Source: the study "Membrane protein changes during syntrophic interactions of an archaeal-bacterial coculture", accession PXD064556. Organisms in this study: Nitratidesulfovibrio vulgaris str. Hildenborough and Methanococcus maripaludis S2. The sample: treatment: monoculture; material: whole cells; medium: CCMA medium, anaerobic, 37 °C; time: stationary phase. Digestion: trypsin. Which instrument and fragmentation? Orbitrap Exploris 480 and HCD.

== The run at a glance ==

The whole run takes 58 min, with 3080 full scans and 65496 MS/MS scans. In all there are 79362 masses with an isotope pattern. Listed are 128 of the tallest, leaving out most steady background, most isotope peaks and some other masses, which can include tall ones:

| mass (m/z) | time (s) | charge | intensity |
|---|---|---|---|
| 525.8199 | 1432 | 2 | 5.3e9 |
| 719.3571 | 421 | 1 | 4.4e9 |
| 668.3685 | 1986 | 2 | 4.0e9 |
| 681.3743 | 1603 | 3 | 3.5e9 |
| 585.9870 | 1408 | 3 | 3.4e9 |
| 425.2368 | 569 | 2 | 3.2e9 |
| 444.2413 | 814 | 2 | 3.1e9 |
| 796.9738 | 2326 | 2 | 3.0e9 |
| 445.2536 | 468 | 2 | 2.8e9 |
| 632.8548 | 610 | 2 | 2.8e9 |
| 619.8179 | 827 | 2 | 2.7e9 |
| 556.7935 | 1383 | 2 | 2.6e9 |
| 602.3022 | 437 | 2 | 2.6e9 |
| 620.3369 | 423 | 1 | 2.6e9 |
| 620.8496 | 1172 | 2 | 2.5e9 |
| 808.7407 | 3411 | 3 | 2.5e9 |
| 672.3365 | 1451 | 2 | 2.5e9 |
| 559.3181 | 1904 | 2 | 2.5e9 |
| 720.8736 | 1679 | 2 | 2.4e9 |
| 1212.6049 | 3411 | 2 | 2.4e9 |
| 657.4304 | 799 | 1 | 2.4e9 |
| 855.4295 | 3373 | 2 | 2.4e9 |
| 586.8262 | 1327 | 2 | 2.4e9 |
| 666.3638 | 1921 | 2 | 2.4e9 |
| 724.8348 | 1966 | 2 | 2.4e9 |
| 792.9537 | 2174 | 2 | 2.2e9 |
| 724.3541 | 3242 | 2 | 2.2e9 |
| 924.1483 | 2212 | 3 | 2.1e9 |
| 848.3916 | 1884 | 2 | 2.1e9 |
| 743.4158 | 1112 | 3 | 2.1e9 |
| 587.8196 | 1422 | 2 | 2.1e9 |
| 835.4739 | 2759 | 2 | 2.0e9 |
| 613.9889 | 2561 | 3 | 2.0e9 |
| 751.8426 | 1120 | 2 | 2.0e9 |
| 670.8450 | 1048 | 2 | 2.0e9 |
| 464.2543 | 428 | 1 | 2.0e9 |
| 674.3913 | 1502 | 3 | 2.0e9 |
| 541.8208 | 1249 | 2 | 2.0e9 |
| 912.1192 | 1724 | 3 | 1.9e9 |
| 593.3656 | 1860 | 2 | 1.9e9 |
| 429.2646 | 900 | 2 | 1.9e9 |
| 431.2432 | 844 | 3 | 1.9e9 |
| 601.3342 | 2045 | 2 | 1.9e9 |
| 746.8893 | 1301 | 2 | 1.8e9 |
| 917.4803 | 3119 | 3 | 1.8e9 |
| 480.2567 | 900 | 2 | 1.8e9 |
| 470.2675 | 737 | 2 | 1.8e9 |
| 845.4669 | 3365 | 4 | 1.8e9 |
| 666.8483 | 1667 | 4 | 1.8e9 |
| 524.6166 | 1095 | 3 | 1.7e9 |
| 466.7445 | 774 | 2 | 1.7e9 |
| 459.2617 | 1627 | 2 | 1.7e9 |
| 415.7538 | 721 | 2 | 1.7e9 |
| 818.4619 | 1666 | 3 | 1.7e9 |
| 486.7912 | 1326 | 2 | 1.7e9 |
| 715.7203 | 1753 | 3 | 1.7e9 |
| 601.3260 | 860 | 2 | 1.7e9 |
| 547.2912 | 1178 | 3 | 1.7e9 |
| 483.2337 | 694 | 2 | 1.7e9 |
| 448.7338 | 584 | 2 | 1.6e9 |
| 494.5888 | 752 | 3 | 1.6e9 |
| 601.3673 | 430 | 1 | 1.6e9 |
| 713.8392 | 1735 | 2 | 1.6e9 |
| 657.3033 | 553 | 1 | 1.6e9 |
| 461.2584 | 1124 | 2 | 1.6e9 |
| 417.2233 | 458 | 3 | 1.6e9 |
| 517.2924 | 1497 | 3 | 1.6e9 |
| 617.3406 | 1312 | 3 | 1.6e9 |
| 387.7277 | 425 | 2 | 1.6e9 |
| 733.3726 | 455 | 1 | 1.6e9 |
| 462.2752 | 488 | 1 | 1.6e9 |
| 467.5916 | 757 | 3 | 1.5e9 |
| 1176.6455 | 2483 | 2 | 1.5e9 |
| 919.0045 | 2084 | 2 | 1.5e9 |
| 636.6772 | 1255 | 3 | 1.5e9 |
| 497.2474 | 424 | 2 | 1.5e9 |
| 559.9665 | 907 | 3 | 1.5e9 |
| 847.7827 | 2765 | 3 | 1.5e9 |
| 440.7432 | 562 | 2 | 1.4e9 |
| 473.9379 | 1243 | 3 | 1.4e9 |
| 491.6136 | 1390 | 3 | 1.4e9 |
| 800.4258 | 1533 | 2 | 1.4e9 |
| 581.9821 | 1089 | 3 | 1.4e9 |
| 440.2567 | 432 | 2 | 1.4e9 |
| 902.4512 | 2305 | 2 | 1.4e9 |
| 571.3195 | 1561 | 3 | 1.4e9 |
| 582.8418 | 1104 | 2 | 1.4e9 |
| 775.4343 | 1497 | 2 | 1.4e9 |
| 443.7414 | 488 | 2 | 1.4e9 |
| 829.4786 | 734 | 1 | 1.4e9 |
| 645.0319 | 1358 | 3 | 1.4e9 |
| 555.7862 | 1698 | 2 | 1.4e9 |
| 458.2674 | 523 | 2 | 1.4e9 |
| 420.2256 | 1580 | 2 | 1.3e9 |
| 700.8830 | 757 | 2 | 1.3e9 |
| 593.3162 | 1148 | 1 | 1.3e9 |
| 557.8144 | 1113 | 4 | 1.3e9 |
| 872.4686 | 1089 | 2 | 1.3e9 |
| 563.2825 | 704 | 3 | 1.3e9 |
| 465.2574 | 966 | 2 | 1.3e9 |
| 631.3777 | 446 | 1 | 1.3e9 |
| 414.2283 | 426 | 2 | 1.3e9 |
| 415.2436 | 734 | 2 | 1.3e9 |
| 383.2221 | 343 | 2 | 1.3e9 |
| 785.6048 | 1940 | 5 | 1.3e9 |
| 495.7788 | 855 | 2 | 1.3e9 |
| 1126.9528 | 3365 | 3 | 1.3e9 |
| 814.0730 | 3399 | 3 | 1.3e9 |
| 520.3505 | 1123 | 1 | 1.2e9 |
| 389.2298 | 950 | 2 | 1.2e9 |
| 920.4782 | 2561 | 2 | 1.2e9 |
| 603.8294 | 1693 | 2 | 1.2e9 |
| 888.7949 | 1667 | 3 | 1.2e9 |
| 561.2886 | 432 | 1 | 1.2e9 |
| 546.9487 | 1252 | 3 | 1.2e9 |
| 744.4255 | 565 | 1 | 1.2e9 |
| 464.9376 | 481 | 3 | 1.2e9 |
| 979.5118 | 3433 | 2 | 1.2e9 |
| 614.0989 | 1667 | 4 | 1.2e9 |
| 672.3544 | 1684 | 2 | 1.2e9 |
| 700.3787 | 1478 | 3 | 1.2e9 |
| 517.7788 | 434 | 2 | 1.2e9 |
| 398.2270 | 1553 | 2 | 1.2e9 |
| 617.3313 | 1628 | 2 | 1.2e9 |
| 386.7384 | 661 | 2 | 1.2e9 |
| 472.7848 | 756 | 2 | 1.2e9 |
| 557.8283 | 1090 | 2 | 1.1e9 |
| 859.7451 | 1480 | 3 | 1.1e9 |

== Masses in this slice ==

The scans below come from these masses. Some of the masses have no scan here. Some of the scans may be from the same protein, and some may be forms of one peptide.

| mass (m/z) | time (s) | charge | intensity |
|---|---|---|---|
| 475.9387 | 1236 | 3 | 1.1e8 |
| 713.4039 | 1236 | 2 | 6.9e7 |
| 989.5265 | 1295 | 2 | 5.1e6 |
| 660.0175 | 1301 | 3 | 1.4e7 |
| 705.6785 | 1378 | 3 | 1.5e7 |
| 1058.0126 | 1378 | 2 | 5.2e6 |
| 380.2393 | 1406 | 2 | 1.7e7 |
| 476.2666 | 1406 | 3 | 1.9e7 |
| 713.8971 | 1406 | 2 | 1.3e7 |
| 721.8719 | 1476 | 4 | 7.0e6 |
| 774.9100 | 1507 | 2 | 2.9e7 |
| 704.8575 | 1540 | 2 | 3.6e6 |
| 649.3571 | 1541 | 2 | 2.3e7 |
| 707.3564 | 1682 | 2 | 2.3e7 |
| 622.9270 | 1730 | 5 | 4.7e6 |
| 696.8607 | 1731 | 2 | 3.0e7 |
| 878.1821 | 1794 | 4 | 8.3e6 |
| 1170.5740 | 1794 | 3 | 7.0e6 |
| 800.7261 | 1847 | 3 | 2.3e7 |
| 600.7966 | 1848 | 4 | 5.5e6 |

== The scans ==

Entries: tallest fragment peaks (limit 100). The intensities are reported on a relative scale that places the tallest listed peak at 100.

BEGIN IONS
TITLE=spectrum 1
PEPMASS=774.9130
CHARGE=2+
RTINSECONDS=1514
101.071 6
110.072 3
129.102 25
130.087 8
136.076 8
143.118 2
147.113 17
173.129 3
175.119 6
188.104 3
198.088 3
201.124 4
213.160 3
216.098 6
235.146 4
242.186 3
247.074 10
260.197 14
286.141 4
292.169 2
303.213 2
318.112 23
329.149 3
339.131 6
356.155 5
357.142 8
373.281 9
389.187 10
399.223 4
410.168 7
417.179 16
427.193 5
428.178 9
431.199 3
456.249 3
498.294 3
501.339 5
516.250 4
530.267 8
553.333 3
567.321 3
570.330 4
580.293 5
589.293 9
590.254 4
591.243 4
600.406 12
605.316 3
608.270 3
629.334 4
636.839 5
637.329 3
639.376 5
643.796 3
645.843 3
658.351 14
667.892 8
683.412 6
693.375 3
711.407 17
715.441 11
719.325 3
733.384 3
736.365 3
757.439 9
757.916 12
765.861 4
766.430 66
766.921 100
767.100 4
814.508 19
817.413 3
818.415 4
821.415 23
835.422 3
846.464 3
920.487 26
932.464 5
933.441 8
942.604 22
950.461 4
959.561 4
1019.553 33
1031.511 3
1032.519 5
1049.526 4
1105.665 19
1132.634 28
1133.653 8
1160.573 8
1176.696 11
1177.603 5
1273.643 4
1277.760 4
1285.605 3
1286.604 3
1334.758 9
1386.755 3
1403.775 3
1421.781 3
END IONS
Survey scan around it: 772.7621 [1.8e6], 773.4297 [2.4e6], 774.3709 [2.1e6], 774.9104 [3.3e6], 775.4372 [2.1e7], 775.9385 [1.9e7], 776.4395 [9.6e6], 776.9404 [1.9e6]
Best match: MDAVIVVYPEEKR
Certainty: near certain
Not ruled out: none
Source protein: Ornithine cyclodeaminase (MMP1218, Q6LXX7)
What each peak is:
1019.553	y8
1132.634	y9
920.487	y7
318.112	b3
821.415	y6
417.179	b4
658.351	y5
247.074	b2
389.187	a4
136.076	imm. Y
530.267	b5
175.119	y1
286.141	DAV internal
629.334	b6
399.223	DAVI internal
303.213	y2
Likely also present: QSGTAYKVDVQLLK [z=2] - y1 147.113, b2 216.098, y2 260.197, y3 373.281, y4 501.339, y5 600.406, b6 608.270, b7 736.365, y7 814.508, y8 942.604, b9 950.461, b10 1049.526, y9 1105.665, y10 1176.696

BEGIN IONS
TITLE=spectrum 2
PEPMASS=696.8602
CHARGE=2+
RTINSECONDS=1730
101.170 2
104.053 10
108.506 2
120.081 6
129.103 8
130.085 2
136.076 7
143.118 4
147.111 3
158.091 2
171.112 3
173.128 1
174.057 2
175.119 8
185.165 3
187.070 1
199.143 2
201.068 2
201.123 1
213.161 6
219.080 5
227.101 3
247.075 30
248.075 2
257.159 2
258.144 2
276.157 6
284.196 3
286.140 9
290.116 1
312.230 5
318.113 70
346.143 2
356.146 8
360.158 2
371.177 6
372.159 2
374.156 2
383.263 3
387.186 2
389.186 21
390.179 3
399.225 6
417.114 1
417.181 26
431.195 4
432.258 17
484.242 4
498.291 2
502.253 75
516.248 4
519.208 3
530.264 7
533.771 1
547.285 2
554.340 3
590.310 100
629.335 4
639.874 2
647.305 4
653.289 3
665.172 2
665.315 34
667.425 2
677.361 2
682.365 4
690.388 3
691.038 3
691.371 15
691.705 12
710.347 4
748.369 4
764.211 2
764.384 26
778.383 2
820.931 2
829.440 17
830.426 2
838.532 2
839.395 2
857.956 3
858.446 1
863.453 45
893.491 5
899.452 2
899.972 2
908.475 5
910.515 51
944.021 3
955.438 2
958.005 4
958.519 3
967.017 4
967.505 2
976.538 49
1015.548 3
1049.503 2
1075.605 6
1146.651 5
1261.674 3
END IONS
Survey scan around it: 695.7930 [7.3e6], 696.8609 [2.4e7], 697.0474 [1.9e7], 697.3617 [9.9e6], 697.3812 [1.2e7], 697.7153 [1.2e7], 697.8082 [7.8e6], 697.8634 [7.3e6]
Against scan 1, this peptide measures about 156.11 Da lighter. Shared peaks include scan 1's b2, b3, b4, b5 and b6. Moved by the same mass: scan 1's y2 to 147.111 (y1 here), y5 to 502.253 (y4 here), y6 to 665.315 (y5 here), y7 to 764.384 (y6 here), y8 to 863.453 (y7 here).
Best match: MDAVIVVYPEEK
Certainty: near certain
Not ruled out: none
Source protein: Ornithine cyclodeaminase (MMP1218, Q6LXX7)
What each peak is:
502.253	y4
318.113	b3
976.538	y8
863.453	y7
665.315	y5
247.075	b2
764.384	y6
417.181	b4
389.186	a4
104.053	imm. M
286.140	DAV internal
129.103	y1-H2O
356.146	PEE internal
136.076	imm. Y
530.264	b5
276.157	y2
1075.605	y9
399.225	DAVI internal
213.161	VI internal
1146.651	y10
312.230	VIV internal
219.080	a2
143.118	AV-CO internal
484.242	y4-H2O
647.305	y5-H2O
629.335	b6
185.165	VI-CO internal
284.196	AVI internal
519.208	YPEE internal
147.111	y1
171.112	AV internal
1261.674	y11
227.101	PE internal
958.519	y8-H2O
383.263	AVIV internal
258.144	y2-H2O
199.143	VV internal
130.085	y1-NH3
387.186	y3-H2O
290.116	a3
187.070	DA internal
Likely also present: RLVNALQDIRAEYDGTVR [z=3] - y1 175.119, y4 432.258, y5 547.285, b5 554.340, b6 667.425, y6 710.347, y7 839.395, b8 910.515

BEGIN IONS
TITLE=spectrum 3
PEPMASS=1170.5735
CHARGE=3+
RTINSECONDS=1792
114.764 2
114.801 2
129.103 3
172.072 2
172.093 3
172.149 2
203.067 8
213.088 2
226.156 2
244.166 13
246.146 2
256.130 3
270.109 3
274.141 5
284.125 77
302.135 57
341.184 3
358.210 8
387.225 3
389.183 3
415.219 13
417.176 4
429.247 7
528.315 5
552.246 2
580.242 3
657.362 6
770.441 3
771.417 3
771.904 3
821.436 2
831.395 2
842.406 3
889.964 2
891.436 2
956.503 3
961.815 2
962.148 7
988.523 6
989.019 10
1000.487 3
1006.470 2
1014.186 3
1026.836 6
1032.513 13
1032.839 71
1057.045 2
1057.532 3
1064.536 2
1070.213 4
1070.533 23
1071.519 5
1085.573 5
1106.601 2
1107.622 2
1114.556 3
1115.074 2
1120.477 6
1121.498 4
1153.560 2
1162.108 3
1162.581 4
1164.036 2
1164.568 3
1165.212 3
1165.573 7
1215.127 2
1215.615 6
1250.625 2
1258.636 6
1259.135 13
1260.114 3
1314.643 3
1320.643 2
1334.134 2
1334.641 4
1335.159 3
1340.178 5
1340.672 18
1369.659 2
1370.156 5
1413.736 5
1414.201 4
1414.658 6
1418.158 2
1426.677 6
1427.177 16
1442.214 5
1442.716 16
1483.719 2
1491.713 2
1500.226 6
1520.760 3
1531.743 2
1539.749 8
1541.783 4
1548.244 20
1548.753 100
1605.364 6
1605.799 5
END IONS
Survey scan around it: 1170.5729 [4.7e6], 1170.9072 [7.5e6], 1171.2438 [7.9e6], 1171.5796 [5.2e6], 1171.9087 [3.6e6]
Best match: DSVLPDGFYSTTNHPTHVKVNDEWIEVANPK
Certainty: near certain
Not ruled out: none
Source protein: Ornithine cyclodeaminase (MMP1218, Q6LXX7)
What each peak is:
284.125	b3-H2O
302.135	b3
1548.244	y27^2
1427.177	b25^2
244.166	y2
1259.135	y22^2 13C
415.219	b4
989.019	y17^2 13C
1539.749	y27-NH3^2
203.067	b2
358.210	y3
429.247	y4
1258.636	y22^2
988.523	y17^2
657.362	y6
1085.573	y9
274.141	a3
1340.178	y23^2
528.315	y5
1442.214	y25^2
417.176	PDGF internal
1541.783	y13
956.503	y8
771.417	y13^2
1164.568	y20^2
1314.643	y11
129.103	y1-H2O
387.225	a4
770.441	y7
270.109	PDG internal
580.242	PDGFY internal
341.184	y3-NH3
831.395	b8
1418.158	b25-H2O^2
1057.045	y18^2
1491.713	b26^2
226.156	y2-H2O
1215.127	y21^2

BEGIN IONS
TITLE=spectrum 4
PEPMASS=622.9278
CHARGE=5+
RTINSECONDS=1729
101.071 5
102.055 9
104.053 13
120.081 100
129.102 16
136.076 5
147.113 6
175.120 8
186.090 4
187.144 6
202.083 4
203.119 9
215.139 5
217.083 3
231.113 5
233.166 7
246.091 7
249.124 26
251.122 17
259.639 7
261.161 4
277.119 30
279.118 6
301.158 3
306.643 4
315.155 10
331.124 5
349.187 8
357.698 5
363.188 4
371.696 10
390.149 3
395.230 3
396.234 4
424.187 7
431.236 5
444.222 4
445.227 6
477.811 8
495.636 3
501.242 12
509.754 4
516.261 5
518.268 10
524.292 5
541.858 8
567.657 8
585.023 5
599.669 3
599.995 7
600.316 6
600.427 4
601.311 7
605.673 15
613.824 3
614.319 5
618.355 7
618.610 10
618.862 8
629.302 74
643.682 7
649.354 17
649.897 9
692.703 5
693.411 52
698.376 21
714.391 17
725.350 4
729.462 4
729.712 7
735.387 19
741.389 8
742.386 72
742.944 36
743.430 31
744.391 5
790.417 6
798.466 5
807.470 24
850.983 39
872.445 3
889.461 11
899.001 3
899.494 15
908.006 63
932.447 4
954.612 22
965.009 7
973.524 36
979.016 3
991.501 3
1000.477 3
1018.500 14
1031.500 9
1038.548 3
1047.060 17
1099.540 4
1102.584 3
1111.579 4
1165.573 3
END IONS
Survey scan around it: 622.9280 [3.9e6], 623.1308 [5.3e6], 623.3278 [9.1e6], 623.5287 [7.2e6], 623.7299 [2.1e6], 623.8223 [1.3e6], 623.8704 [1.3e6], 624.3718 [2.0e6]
Best match: SREAGQLFEFMNSEVSSEKPKEAIIKR
Certainty: near certain
Not ruled out: none
Source protein: Ornithine cyclodeaminase (MMP1218, Q6LXX7)
What each peak is:
120.081	imm. F
629.302	b6
742.386	b7
908.006	y16^2
693.411	y12^2
850.983	y15^2
742.944	y13^2
973.524	y17^2
277.119	FE internal
249.124	FE-CO internal
807.470	y14^2
954.612	y8
698.376	y18^3
1047.060	y18^2
714.391	a7
649.354	y17^3
251.122	b5^2
605.673	y16^3
899.494	y16-NH3^2
1018.500	b9
104.053	imm. M
501.242	b5
889.461	b8
315.155	b6^2
371.696	b7^2
649.897	y11^2
102.055	imm. E
477.811	y8^2
175.120	y1
741.389	y19^3
541.858	y9^2
567.657	y15^3
233.166	LF-CO internal
965.009	y17-NH3^2
424.187	FEF internal
601.311	a6
246.091	MN internal
445.227	b8^2
790.417	y20^3
279.118	FM internal
101.071	imm. Q
798.466	y14-H2O^2
331.124	NSE internal
202.083	NS internal
509.754	b9^2
363.188	b7-NH3^2
444.222	b4
261.161	LF internal
186.090	GQ internal
1111.579	y19^2
600.427	y5
729.462	y6
306.643	b6-NH3^2
495.636	y13^3
1038.548	y18-NH3^2
217.083	SE internal
1102.584	y19-H2O^2
1165.573	b10
899.001	y16-H2O^2

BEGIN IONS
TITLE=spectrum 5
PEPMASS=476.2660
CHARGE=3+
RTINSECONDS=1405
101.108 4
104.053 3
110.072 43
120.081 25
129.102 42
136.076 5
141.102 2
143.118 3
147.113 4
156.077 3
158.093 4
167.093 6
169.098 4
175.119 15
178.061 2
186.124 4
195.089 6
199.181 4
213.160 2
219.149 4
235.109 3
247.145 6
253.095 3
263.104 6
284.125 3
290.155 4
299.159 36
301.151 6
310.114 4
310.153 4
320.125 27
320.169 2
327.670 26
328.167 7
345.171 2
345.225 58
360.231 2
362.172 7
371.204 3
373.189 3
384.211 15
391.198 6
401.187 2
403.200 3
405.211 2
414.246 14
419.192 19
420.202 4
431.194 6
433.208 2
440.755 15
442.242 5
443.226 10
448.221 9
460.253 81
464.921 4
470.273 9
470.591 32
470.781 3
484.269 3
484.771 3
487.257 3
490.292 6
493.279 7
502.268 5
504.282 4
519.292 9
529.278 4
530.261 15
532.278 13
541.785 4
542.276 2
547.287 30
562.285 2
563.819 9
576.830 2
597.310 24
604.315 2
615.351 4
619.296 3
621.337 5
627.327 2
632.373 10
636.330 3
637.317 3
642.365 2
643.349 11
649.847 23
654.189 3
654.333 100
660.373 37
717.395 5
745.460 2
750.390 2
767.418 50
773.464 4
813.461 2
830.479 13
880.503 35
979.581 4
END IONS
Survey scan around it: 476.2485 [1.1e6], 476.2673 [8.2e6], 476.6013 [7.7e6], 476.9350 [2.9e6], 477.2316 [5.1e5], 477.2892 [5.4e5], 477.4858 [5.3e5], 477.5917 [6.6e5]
Best match: KGDFVLIGHN(+0.98)GIR
Certainty: near certain
Not ruled out: none
Source protein: Ornithine cyclodeaminase (MMP1218, Q6LXX7)
What each peak is:
654.333	y6
460.253	y4
345.225	y3
767.418	y7
110.072	imm. H
660.373	b6
299.159	y5^2
880.503	y8
470.591	p-NH3^3
547.287	b5
320.125	GDF internal
327.670	y6^2
120.081	imm. F
597.310	y5
649.847	y12^2
419.192	GDFV internal
384.211	y7^2
530.261	b5-NH3
175.119	y1
440.755	y8^2
830.479	b8
643.349	b6-NH3
443.226	y4-NH3
632.373	a6
519.292	a5
448.221	b4
563.819	y10^2
362.172	DFV internal
490.292	y9^2
247.145	FV internal
301.151	b3
195.089	GH internal
431.194	b4-NH3
167.093	GH-CO internal
263.104	DF internal
442.242	y4-H2O
621.337	y11^2
158.093	y1-NH3
101.108	a1
773.464	b7
541.785	b10^2
186.124	b2
529.278	b5-H2O
219.149	FV-CO internal
169.098	b2-NH3
310.114	GHN(+0.98) internal
284.125	b3-NH3
484.771	b9^2 13C
253.095	HN(+0.98) internal
484.269	b9^2
235.109	DF-CO internal
360.231	FVL internal
213.160	VL internal
745.460	a7
642.365	b6-H2O
750.390	y7-NH3

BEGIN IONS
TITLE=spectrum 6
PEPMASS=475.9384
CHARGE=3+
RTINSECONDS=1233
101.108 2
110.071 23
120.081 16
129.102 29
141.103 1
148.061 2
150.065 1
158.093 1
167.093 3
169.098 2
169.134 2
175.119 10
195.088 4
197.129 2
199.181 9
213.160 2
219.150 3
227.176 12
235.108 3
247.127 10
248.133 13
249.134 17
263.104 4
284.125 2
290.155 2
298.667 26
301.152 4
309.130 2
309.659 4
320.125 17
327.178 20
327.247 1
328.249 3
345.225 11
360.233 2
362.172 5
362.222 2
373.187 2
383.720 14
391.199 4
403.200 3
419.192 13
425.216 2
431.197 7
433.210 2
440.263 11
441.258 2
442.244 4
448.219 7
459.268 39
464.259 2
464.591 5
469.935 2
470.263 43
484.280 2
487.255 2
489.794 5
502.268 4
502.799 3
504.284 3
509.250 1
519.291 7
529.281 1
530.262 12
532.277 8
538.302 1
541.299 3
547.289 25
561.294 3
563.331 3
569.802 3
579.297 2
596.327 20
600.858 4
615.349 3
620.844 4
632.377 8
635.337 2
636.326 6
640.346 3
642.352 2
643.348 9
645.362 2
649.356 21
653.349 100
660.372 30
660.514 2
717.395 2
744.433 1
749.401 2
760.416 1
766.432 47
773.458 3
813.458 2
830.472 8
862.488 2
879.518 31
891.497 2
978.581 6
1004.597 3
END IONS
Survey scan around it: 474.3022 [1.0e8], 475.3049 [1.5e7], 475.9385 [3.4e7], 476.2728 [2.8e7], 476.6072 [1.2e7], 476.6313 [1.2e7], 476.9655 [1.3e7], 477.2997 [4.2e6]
Compared with scan 5, the neutral mass is about 0.98 Da lighter. The peaks in common include scan 5's b3, b4, b5, b6, b7, b8, y1 and y3. Shifted by that mass, divided by the ion's charge: that scan's b10^2 to 541.299, y4 to 459.268, y5 to 596.327, y5^2 to 298.667, y6 to 653.349.
Best match: KGDFVLIGHNGIR
Certainty: near certain
Not ruled out: none
Source protein: Ornithine cyclodeaminase (MMP1218, Q6LXX7)
What each peak is:
653.349	y6
766.432	y7
470.263	p-NH3^3
459.268	y4
879.518	y8
660.372	b6
298.667	y5^2
547.289	b5
110.071	imm. H
649.356	y12^2
327.178	y6^2
596.327	y5
320.125	GDF internal
120.081	imm. F
383.720	y7^2
419.192	GDFV internal
530.262	b5-NH3
227.176	LI internal
440.263	y8^2
345.225	y3
175.119	y1
643.348	b6-NH3
199.181	LI-CO internal
830.472	b8
632.377	a6
448.219	b4
431.197	b4-NH3
519.291	a5
636.326	y6-NH3
978.581	y9
362.172	DFV internal
489.794	y9^2
442.244	y4-NH3
620.844	y11^2
263.104	DF internal
301.152	b3
195.088	GH internal
773.458	b7
569.802	b11^2
167.093	GH-CO internal
563.331	y10^2
561.294	b11-NH3^2
235.108	DF-CO internal
541.299	b10^2
640.346	y12-H2O^2
213.160	VL internal
309.130	GHN internal
101.108	a1
284.125	b3-NH3
749.401	y7-NH3
469.935	p-H2O^3
579.297	y5-NH3
169.098	b2-NH3
813.458	b8-NH3
862.488	y8-NH3
290.155	y5-NH3^2
441.258	y4-H2O
529.281	b5-H2O
158.093	y1-NH3

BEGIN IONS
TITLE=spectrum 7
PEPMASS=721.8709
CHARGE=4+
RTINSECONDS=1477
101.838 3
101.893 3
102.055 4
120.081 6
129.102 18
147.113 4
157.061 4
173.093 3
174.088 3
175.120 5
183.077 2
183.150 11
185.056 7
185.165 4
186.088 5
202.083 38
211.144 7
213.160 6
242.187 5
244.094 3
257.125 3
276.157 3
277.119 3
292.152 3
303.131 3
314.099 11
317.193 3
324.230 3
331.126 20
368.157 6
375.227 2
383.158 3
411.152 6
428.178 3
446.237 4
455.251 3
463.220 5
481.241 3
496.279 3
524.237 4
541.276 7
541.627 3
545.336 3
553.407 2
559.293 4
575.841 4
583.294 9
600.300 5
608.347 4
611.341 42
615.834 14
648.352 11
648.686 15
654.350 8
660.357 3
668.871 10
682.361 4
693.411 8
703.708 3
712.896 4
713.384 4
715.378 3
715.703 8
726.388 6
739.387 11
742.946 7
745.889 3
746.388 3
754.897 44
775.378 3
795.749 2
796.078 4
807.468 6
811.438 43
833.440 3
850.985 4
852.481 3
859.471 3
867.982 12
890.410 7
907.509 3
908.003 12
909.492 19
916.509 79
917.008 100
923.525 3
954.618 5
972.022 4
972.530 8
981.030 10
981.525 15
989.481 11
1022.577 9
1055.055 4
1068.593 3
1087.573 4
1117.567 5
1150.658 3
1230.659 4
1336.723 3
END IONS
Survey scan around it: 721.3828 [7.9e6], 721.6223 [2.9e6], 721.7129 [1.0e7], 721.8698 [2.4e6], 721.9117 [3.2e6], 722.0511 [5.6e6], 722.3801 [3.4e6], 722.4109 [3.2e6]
Best match: EAGQLFEFM(+15.99)NSEVSSEKPKEAIIKR as its M+1 isotope
Certainty: very likely
Not ruled out: none
Source protein: Ornithine cyclodeaminase (MMP1218, Q6LXX7)
What each peak is:
981.525	y17^2
908.003	y16^2
693.411	y12^2
742.946	y13^2
120.081	imm. F
368.157	b4-H2O
807.468	y14^2
954.618	y8
175.120	y1
850.985	y15^2
1055.055	y18^2
102.055	a1
796.078	y20^3 13C
703.708	y18^3
173.093	a2
481.241	b5-H2O
833.440	y21^3
183.077	b2-H2O
795.749	y20^3

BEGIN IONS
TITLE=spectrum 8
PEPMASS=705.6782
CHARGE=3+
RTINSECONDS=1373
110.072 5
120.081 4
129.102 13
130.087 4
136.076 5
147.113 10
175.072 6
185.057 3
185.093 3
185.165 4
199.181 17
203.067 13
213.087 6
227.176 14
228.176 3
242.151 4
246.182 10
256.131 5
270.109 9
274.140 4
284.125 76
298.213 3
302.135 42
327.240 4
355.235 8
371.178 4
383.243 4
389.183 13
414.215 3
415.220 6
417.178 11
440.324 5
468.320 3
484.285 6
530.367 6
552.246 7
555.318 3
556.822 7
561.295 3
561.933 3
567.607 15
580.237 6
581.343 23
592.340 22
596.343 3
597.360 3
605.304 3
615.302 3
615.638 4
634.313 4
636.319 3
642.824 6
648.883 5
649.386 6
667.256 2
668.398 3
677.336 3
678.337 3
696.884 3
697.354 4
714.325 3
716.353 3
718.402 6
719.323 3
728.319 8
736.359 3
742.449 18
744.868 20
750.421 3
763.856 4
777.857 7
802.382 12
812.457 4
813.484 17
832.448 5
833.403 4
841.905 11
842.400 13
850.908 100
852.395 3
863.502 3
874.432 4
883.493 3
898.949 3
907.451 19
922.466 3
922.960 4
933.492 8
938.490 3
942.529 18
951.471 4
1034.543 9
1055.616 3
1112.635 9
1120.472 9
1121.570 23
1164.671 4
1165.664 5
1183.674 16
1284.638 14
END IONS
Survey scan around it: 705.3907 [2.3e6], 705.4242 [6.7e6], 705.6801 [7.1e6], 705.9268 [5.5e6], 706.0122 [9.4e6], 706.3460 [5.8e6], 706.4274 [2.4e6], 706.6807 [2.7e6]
Relative to scan 3, the neutral mass is about 1394.69 Da lighter. Shared peaks include scan 3's b2, b3 and b4. Shifted by that mass, divided by the ion's charge: that scan's y22^2 to 561.295 (y10^2 here), y23^2 to 642.824 (y11^2 here), y25^2 to 744.868 (y13^2 here), y27^2 to 850.908 (y15^2 here).
Best match: DSVLPDGFYSTTNHPTHVK
Certainty: near certain
Not ruled out: none
Source protein: Ornithine cyclodeaminase (MMP1218, Q6LXX7)
What each peak is:
850.908	y15^2
284.125	b3-H2O
302.135	b3
581.343	y5
1121.570	y10
744.868	y13^2
907.451	y16^2
1284.638	y11
129.102	y1-H2O
203.067	b2
842.400	y15-NH3^2
802.382	y14^2
841.905	y15-H2O^2
417.178	PDGF internal
147.113	y1
246.182	y2
1034.543	y9
270.109	PDG internal
933.492	y8
175.072	a2
415.220	b4
718.402	y6
642.824	y11^2
213.087	PD internal
484.285	y4
832.448	y7
110.072	imm. H
136.076	imm. Y
274.140	a3
130.087	y1-NH3
383.243	y3
634.313	y11-NH3^2
120.081	imm. F
185.057	b2-H2O
605.304	y16^3
736.359	y13-NH3^2
716.353	y12^2
561.295	y10^2
185.093	PD-CO internal
Likely also present: LLAGLEAPDKGVVK [z=2] - b2 227.176, b3 298.213, b4 355.235, b5 468.320, y5 530.367, b6 597.360, b7 668.398, y7 742.449, y8 813.484, y9 942.529, y10 1055.616, y11 1112.635, b12 1164.671, y12 1183.674

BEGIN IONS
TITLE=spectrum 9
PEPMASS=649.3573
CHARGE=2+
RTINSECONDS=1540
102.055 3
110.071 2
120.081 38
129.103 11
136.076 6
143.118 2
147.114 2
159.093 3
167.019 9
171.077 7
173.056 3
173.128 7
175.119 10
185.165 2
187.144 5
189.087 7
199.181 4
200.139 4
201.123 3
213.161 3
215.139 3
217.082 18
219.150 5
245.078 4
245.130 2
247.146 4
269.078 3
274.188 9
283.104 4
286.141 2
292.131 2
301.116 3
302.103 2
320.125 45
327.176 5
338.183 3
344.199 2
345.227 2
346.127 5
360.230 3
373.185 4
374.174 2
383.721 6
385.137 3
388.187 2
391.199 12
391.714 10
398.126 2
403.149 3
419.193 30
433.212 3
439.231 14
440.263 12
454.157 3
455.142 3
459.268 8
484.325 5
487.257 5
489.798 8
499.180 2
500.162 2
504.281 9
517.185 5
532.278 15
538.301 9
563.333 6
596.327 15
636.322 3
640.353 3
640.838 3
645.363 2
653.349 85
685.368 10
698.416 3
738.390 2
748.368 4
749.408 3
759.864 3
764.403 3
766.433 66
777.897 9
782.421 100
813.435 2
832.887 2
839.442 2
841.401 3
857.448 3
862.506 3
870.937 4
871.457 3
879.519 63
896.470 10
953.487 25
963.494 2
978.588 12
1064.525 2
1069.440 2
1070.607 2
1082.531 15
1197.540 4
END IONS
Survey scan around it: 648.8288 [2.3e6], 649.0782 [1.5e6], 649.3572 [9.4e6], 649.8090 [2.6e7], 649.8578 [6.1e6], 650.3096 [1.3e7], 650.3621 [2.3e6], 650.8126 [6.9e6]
Relative to scan 6, the neutral mass is about 128.09 Da lighter. The peaks in common include that scan's y6^2, y7, y7^2, y8, y8^2, y9, y9^2 and y10^2. Moved by the same mass: scan 6's b3 to 173.056 (b2 here), b4 to 320.125 (b3 here), b5 to 419.193 (b4 here), b6 to 532.278 (b5 here), b7 to 645.363 (b6 here).
Best match: GDFVLIGHNGIR
Certainty: near certain
Not ruled out: none
Source protein: Ornithine cyclodeaminase (MMP1218, Q6LXX7)
What each peak is:
653.349	y6
766.433	y7
879.519	y8
320.125	b3
120.081	imm. F
419.193	b4
953.487	b9
532.278	b5
596.327	y5
391.199	a4
440.263	y8^2
978.588	y9
175.119	y1
504.281	a5
489.798	y9^2
459.268	y4
563.333	y10^2
383.721	y7^2
327.176	y6^2
219.150	FV-CO internal
247.146	FV internal
636.322	y6-NH3
360.230	FVL internal
640.838	p-NH3^2
640.353	p-H2O^2
749.408	y7-NH3
173.056	b2
213.161	VL internal
292.131	a3
110.071	imm. H
345.227	y3
645.363	b6
185.165	VL-CO internal
839.442	b8
Likely also present: TDEGNPFVTYR [z=2] - b2 217.082, y2 338.183, b3 346.127, b4 403.149, y3 439.231, y4 538.301, y5 685.368, y6 782.421, y7 896.470, y9 1082.531

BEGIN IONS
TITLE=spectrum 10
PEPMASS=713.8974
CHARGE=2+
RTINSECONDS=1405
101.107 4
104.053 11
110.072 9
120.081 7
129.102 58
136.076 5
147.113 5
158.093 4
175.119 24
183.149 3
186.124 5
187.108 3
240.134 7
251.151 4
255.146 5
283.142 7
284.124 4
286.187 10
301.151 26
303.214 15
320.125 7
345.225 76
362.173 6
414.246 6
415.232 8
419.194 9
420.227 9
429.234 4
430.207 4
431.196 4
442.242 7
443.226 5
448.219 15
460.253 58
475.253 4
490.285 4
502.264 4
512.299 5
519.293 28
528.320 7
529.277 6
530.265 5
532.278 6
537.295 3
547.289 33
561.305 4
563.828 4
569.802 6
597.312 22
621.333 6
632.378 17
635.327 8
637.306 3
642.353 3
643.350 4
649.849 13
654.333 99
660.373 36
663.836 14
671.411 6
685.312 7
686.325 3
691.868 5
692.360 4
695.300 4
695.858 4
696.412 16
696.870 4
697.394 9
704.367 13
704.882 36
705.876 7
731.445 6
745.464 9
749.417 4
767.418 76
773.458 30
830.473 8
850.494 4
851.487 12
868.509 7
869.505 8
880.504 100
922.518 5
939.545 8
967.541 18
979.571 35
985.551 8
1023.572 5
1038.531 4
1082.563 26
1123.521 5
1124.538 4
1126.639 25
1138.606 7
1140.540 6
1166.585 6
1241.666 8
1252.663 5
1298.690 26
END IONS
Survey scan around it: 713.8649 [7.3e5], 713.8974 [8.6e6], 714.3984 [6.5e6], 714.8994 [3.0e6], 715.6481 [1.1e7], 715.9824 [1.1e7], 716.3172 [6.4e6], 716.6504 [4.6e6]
Same neutral mass as scan 5, in a different charge state and at about the same time. The peaks in common include scan 5's y5, y6, y7, y8, y9^2, y10^2, y11^2 and y12^2.
Best match: KGDFVLIGHN(+0.98)GIR
Certainty: near certain
Not ruled out: none
Source protein: Ornithine cyclodeaminase (MMP1218, Q6LXX7)
What each peak is:
880.504	y8
654.333	y6
345.225	y3
767.418	y7
460.253	y4
660.373	b6
979.571	y9
547.289	b5
773.458	b7
519.293	a5
1082.563	b10
1298.690	y12
301.151	b3
1126.639	y10
175.119	y1
597.312	y5
967.541	b9
632.378	a6
448.219	b4
649.849	y12^2
110.072	imm. H
419.194	GDFV internal
420.227	a4
745.464	a7
939.545	a9
830.473	b8
1241.666	y11
320.125	GDF internal
442.242	y4-H2O
283.142	b3-H2O
120.081	imm. F
621.333	y11^2
362.173	DFV internal
529.277	b5-H2O
1252.663	b12
186.124	b2
530.265	b5-NH3
443.226	y4-NH3
563.828	y10^2
284.124	b3-NH3
431.196	b4-NH3
101.107	a1
643.350	b6-NH3
158.093	y1-NH3
475.253	DFVL internal
430.207	b4-H2O
490.285	y9^2
637.306	y6-NH3

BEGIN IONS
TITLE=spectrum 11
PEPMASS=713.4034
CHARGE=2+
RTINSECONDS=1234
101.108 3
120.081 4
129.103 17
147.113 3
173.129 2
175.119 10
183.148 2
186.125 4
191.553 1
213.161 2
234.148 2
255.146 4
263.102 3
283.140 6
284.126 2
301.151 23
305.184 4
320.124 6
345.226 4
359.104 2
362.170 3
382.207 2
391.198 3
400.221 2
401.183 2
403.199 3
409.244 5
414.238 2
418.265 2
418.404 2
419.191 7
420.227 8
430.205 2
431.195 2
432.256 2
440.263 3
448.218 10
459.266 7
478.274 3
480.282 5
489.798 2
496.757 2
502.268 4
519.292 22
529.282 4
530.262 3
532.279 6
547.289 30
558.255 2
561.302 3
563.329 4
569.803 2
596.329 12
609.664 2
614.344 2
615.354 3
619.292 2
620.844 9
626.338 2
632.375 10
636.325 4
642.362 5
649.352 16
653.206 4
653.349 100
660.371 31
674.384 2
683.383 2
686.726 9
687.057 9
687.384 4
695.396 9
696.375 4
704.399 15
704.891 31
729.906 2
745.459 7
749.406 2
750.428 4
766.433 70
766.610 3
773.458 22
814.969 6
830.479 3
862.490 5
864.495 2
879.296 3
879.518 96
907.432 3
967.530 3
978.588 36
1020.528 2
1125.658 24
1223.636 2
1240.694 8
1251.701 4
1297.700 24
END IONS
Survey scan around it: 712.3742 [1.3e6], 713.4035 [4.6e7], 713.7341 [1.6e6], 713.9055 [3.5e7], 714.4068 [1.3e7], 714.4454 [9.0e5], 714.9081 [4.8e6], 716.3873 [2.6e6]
The same neutral mass as scan 6, at another charge and at about the same time. Shared peaks include that scan's y7, y8, y8^2, y9, y9^2, y10^2, y11^2 and y12^2.
Best match: KGDFVLIGHNGIR
Certainty: near certain
Not ruled out: none
Source protein: Ornithine cyclodeaminase (MMP1218, Q6LXX7)
What each peak is:
653.349	y6
879.518	y8
766.433	y7
978.588	y9
704.891	p-NH3^2
660.371	b6
547.289	b5
1297.700	y12
1125.658	y10
301.151	b3
773.458	b7
519.292	a5
649.352	y12^2
704.399	p-H2O^2
596.329	y5
175.119	y1
632.375	a6
448.218	b4
620.844	y11^2
1240.694	y11
420.227	a4
419.191	GDFV internal
459.266	y4
745.459	a7
532.279	b10-H2O^2
320.124	GDF internal
283.140	b3-H2O
862.490	y8-NH3
642.362	b6-H2O
345.226	y3
563.329	y10^2
529.282	b5-H2O
186.125	b2
636.325	y6-NH3
120.081	imm. F
1251.701	b12
967.530	b9
561.302	b11-NH3^2
530.262	b5-NH3
101.108	a1
362.170	DFV internal
263.102	DF internal
830.479	b8
440.263	y8^2
749.406	y7-NH3
430.205	b4-H2O
569.803	b11^2
284.126	b3-NH3
1223.636	y11-NH3
489.798	y9^2
431.195	b4-NH3
626.338	b12^2
213.161	VL internal

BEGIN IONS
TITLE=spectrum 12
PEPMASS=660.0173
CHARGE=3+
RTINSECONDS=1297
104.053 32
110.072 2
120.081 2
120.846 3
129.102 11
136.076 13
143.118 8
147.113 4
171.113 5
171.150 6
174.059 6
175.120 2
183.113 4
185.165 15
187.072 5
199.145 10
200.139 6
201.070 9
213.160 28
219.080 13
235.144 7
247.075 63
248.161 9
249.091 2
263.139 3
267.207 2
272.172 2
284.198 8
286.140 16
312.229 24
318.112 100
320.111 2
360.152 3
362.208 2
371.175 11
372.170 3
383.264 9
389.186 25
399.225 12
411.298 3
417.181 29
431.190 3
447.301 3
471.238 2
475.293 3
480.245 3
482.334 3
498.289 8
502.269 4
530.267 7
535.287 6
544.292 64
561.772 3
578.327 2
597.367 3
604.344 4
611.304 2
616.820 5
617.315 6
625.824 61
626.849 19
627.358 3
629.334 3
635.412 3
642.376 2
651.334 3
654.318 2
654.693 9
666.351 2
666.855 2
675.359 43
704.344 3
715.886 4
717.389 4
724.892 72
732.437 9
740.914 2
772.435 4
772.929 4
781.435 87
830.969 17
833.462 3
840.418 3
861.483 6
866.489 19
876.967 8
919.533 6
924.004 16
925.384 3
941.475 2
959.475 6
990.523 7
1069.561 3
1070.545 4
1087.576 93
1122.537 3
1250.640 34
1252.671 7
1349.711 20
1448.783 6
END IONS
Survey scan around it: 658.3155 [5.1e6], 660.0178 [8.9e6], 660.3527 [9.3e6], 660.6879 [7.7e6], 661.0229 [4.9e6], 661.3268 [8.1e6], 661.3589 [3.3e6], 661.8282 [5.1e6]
Against scan 1, the neutral mass is about 429.22 Da heavier. Shared peaks include that scan's b2, b3, b4, b5 and b6. Shifted by that mass: that scan's y1 to 604.344 (y5 here), y2 to 732.437 (y6 here), y5 to 1087.576 (y9 here), y6 to 1250.640 (y10 here), y7 to 1349.711 (y11 here).
Best match: MDAVIVVYPEEKRAETK
Certainty: near certain
Not ruled out: none
Source protein: Ornithine cyclodeaminase (MMP1218, Q6LXX7)
What each peak is:
318.112	b3
1087.576	y9
781.435	y13^2
724.892	y12^2
544.292	y9^2
247.075	b2
625.824	y10^2
675.359	y11^2
1250.640	y10
104.053	imm. M
417.181	b4
213.160	VI internal
389.186	a4
312.229	VIV internal
1349.711	y11
866.489	y15^2
830.969	y14^2
286.140	DAV internal
924.004	y16^2
185.165	VI-CO internal
219.080	a2
136.076	imm. Y
399.225	DAVI internal
129.102	y1-H2O
199.145	VV internal
248.161	y2
732.437	y6
383.264	AVIV internal
143.118	AV-CO internal
284.198	AVI internal
530.267	b5
235.144	VY-CO internal
990.523	y8
617.315	y10-NH3^2
535.287	y9-H2O^2
1448.783	y12
171.150	VV-CO internal
861.483	y7
616.820	y10-H2O^2
171.113	AV internal
187.072	DA internal
147.113	y1
502.269	a5
1070.545	y9-NH3
772.435	y13-H2O^2
604.344	y5
715.886	y12-H2O^2
411.298	VIVV internal
1069.561	y9-H2O
629.334	b6
475.293	IVVY internal
263.139	VY internal
362.208	VVY internal
666.855	y11-H2O^2 13C
666.351	y11-H2O^2

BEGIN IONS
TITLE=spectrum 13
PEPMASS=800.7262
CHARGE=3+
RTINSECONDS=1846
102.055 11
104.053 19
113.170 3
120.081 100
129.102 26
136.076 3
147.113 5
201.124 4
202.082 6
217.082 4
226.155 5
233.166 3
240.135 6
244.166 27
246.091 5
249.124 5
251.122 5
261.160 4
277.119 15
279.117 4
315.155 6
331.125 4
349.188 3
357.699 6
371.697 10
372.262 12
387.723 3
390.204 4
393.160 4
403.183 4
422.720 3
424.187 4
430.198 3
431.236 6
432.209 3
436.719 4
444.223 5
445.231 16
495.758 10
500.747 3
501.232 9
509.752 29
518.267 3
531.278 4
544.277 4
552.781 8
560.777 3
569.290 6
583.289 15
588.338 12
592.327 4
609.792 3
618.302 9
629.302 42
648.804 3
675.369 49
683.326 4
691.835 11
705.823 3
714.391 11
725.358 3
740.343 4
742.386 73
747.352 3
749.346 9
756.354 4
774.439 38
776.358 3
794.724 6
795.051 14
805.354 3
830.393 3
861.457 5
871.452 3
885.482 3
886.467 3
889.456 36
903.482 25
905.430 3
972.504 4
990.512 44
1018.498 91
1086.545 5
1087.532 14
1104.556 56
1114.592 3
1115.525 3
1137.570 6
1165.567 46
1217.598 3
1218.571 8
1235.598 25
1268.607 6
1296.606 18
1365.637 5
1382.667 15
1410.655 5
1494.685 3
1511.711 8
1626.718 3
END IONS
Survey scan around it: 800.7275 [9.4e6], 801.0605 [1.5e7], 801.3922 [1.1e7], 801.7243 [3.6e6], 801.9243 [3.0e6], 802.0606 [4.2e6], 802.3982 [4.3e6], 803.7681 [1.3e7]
Compared with scan 4, this peptide measures about 710.45 Da lighter. Shared peaks include scan 4's b6^2, b7, b7^2, b8, b8^2, b9, b9^2 and b10. Shifted by that mass, divided by the ion's charge: that scan's y8 to 244.166 (y2 here), y13^2 to 387.723 (y7^2 here), y15^2 to 495.758 (y9^2 here), y16^2 to 552.781 (y10^2 here), y17^2 to 618.302 (y11^2 here).
Best match: SREAGQLFEFMNSEVSSEKPK
Certainty: near certain
Not ruled out: none
Source protein: Ornithine cyclodeaminase (MMP1218, Q6LXX7)
What each peak is:
120.081	imm. F
1018.498	b9
742.386	b7
1104.556	y10
675.369	y6
1165.567	b10
990.512	y9
629.302	b6
774.439	y7
889.456	b8
509.752	b9^2
244.166	y2
129.102	y1-H2O
1235.598	y11
903.482	y8
104.053	imm. M
1296.606	b11
445.231	b8^2
277.119	FE internal
1382.667	y12
583.289	b10^2
1087.532	y10-NH3
795.051	p-NH3^3
372.262	y3
588.338	y5
102.055	imm. E
691.835	y12^2
714.391	a7
371.697	b7^2
495.758	y9^2
749.346	b13^2
618.302	y11^2
552.781	y10^2
1218.571	y11-NH3
1511.711	y13
1137.570	a10
794.724	p-H2O^3
315.155	b6^2
202.082	NS internal
1268.607	a11
251.122	b5^2
1086.545	y10-H2O
861.457	a8
226.155	y2-H2O
1365.637	y12-NH3
1410.655	b12
444.223	b4
246.091	MN internal
249.124	FE-CO internal
147.113	y1
740.343	b13-H2O^2
331.125	NSE internal
217.082	SE internal
972.504	y9-H2O
393.160	FMN internal
424.187	FEF internal
436.719	b8-NH3^2
683.326	y12-NH3^2
403.183	SEVS internal
756.354	y13^2
390.204	LFE internal
279.117	FM internal
261.160	LF internal
432.209	SSEK internal
648.804	b11^2
233.166	LF-CO internal
1494.685	y13-NH3
609.792	y11-NH3^2
871.452	b8-H2O
1626.718	b14
747.352	y13-H2O^2
705.823	b12^2
387.723	y7^2
725.358	b7-NH3
500.747	b9-H2O^2
430.198	NSEV internal
805.354	b14-NH3^2

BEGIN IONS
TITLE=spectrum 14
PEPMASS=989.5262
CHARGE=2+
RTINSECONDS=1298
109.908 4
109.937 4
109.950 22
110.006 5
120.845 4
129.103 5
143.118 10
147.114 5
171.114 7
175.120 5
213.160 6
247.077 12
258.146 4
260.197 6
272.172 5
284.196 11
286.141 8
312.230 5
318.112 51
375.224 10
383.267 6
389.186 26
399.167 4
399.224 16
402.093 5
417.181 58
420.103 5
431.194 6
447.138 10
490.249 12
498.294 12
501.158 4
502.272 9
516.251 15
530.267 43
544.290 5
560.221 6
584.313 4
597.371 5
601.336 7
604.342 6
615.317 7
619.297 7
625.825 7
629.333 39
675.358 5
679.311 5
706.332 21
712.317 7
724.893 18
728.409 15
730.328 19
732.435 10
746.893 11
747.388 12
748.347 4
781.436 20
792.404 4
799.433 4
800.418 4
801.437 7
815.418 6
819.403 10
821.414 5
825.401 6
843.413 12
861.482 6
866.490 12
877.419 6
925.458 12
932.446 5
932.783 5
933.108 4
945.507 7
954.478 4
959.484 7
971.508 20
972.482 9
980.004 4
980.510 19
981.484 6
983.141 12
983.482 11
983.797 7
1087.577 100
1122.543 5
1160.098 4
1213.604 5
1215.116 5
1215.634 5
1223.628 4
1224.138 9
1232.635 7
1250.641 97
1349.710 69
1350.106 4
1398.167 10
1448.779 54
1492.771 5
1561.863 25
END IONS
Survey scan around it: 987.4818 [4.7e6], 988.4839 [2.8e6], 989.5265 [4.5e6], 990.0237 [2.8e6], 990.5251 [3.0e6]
The same neutral mass as scan 12, in a different charge state and at about the same time. Recurring here: that scan's y10, y10^2, y11, y11^2, y12, y12^2, y13^2 and y15^2.
Best match: MDAVIVVYPEEKRAETK
Certainty: near certain
Not ruled out: none
Source protein: Ornithine cyclodeaminase (MMP1218, Q6LXX7)
What each peak is:
1087.577	y9
1250.641	y10
1349.710	y11
417.181	b4
1448.779	y12
318.112	b3
530.267	b5
629.333	b6
389.186	a4
1561.863	y13
781.436	y13^2
980.510	p-H2O^2
724.893	y12^2
399.224	DAVI internal
728.409	b7
247.077	b2
866.490	y15^2
284.196	AVI internal
143.118	AV-CO internal
732.435	y6
502.272	a5
286.141	DAV internal
601.336	a6
625.825	y10^2
1232.635	y10-H2O
171.114	AV internal
861.482	y7
213.160	VI internal
383.267	AVIV internal
604.342	y5
675.358	y11^2
129.103	y1-H2O
544.290	y9^2
312.230	VIV internal
147.114	y1
258.146	EK internal
399.167	b4-H2O

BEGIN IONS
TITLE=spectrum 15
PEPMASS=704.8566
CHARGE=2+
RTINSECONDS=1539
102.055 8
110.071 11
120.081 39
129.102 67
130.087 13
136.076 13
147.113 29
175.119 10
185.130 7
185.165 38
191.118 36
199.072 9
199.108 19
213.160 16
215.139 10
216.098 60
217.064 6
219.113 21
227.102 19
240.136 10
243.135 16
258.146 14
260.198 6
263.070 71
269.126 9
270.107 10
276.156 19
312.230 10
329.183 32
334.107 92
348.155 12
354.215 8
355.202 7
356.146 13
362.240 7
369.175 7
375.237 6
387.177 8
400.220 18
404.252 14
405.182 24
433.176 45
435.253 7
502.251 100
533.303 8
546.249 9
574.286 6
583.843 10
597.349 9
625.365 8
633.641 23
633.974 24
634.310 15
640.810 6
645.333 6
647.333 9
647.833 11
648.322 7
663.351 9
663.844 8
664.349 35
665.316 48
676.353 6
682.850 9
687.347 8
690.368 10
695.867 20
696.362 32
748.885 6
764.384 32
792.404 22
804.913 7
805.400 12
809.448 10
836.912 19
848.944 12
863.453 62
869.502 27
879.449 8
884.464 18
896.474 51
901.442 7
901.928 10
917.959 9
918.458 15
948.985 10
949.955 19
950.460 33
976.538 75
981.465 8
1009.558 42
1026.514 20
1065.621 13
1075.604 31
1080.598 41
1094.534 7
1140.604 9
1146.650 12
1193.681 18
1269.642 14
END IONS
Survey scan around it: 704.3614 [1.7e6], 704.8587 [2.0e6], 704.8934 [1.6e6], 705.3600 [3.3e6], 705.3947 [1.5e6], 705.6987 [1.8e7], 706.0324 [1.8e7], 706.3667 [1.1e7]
Against scan 2, this peptide measures about 15.99 Da heavier. Shared peaks include scan 2's y2, y4, y5, y6, y7, y8, y9 and y10. Shifted by that mass: scan 2's b2 to 263.070, b3 to 334.107, b4 to 433.176, b6 to 645.333.
Best match: M(+15.99)DAVIVVYPEEK
Certainty: near certain
Not ruled out: none
Source protein: Ornithine cyclodeaminase (MMP1218, Q6LXX7)
What each peak is:
502.251	y4
334.107	b3
976.538	y8
263.070	b2
129.102	y1-H2O
863.453	y7
665.316	y5
433.176	b4
764.384	y6
1075.604	y9
147.113	y1
405.182	a4
276.156	y2
258.146	y2-H2O
136.076	imm. Y
130.087	y1-NH3
356.146	PEE internal
1146.650	y10
312.230	VIV internal
270.107	b3-CH4SO
199.072	b2-CH4SO
102.055	imm. E
369.175	b4-CH4SO
645.333	b6
Likely also present: AFEALSNIEDSNKAHEVLK [z=3] - b2 219.113, y2 260.198, b3 348.155, y5 625.365, y10 1140.604, y11 1269.642

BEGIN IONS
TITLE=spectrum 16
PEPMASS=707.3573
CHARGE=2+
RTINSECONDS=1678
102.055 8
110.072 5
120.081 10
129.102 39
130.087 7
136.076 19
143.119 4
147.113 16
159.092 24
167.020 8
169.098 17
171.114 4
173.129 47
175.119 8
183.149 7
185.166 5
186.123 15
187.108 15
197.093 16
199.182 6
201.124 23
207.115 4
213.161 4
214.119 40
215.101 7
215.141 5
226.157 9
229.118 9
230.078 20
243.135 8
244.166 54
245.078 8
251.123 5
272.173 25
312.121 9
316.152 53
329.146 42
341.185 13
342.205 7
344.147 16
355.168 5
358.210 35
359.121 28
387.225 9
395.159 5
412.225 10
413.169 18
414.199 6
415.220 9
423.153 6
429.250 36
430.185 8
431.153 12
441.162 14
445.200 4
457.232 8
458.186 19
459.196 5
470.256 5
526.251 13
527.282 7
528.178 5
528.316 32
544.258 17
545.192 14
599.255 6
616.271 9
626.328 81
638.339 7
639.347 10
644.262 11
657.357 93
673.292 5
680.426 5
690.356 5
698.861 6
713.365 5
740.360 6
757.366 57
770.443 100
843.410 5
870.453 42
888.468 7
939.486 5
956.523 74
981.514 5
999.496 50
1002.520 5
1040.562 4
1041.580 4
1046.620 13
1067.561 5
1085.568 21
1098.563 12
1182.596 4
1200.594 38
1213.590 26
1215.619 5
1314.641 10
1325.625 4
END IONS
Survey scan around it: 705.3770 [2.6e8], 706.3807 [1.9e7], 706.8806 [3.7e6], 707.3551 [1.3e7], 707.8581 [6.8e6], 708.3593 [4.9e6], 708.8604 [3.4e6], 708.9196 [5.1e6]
Against scan 3, the neutral mass is about 2096.00 Da lighter. Shared peaks include scan 3's y3, y4, y5, y6, y7, y8, y9 and y11.
Best match: VNDEWIEVANPK
Certainty: near certain
Not ruled out: none
Source protein: Ornithine cyclodeaminase (MMP1218, Q6LXX7)
What each peak is:
770.443	y7
657.357	y6
956.523	y8
244.166	y2
329.146	b3
214.119	b2
129.102	y1-H2O
1200.594	y10
429.250	y4
358.210	y3
528.316	y5
359.121	NDE internal
159.092	imm. W
201.124	EV-CO internal
1085.568	y9
230.078	ND internal
458.186	b4
147.113	y1
197.093	b2-NH3
186.123	a2
441.162	b4-NH3
341.185	y3-NH3
639.347	y6-H2O
1314.641	y11
412.225	y4-NH3
312.121	b3-NH3
229.118	EV internal
226.157	y2-H2O
245.078	DE internal
243.135	IE internal
102.055	imm. E
130.087	y1-NH3
342.205	IEV internal
414.199	EVAN internal
1067.561	y9-H2O
215.141	IE-CO internal
470.256	y8-NH3^2
171.114	VA internal
143.119	VA-CO internal

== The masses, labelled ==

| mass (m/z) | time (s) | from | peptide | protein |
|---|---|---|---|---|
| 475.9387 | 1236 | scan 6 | KGDFVLIGHNGIR | MMP1218 |
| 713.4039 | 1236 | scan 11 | KGDFVLIGHNGIR | MMP1218 |
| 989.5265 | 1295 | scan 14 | MDAVIVVYPEEKRAETK | MMP1218 |
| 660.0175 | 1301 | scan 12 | MDAVIVVYPEEKRAETK | MMP1218 |
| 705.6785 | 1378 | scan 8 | DSVLPDGFYSTTNHPTHVK | MMP1218 |
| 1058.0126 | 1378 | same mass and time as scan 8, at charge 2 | DSVLPDGFYSTTNHPTHVK | MMP1218 |
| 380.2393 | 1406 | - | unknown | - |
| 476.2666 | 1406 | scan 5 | KGDFVLIGHN(+0.98)GIR | MMP1218 |
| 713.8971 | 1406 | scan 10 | KGDFVLIGHN(+0.98)GIR | MMP1218 |
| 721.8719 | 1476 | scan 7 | EAGQLFEFM(+15.99)NSEVSSEKPKEAIIKR as its M+1 isotope | MMP1218 |
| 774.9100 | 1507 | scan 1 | MDAVIVVYPEEKR | MMP1218 |
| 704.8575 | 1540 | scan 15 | M(+15.99)DAVIVVYPEEK | MMP1218 |
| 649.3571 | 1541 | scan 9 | GDFVLIGHNGIR | MMP1218 |
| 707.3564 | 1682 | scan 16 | VNDEWIEVANPK | MMP1218 |
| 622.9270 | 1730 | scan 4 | SREAGQLFEFMNSEVSSEKPKEAIIKR | MMP1218 |
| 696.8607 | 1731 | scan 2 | MDAVIVVYPEEK | MMP1218 |
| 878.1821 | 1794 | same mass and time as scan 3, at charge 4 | DSVLPDGFYSTTNHPTHVKVNDEWIEVANPK | MMP1218 |
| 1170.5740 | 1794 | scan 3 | DSVLPDGFYSTTNHPTHVKVNDEWIEVANPK | MMP1218 |
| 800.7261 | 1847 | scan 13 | SREAGQLFEFMNSEVSSEKPK | MMP1218 |
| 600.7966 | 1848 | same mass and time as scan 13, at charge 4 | SREAGQLFEFMNSEVSSEKPK | MMP1218 |

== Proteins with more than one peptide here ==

- Scans 1, 2, 3, 4, 5, 6, 7, 8, 9, 10, 11, 12, 13, 14, 15 and 16: 11 peptides of Ornithine cyclodeaminase (MMP1218, Q6LXX7). These scans cover residues 89-136, 143-155 and 162-188 of its 415 residues.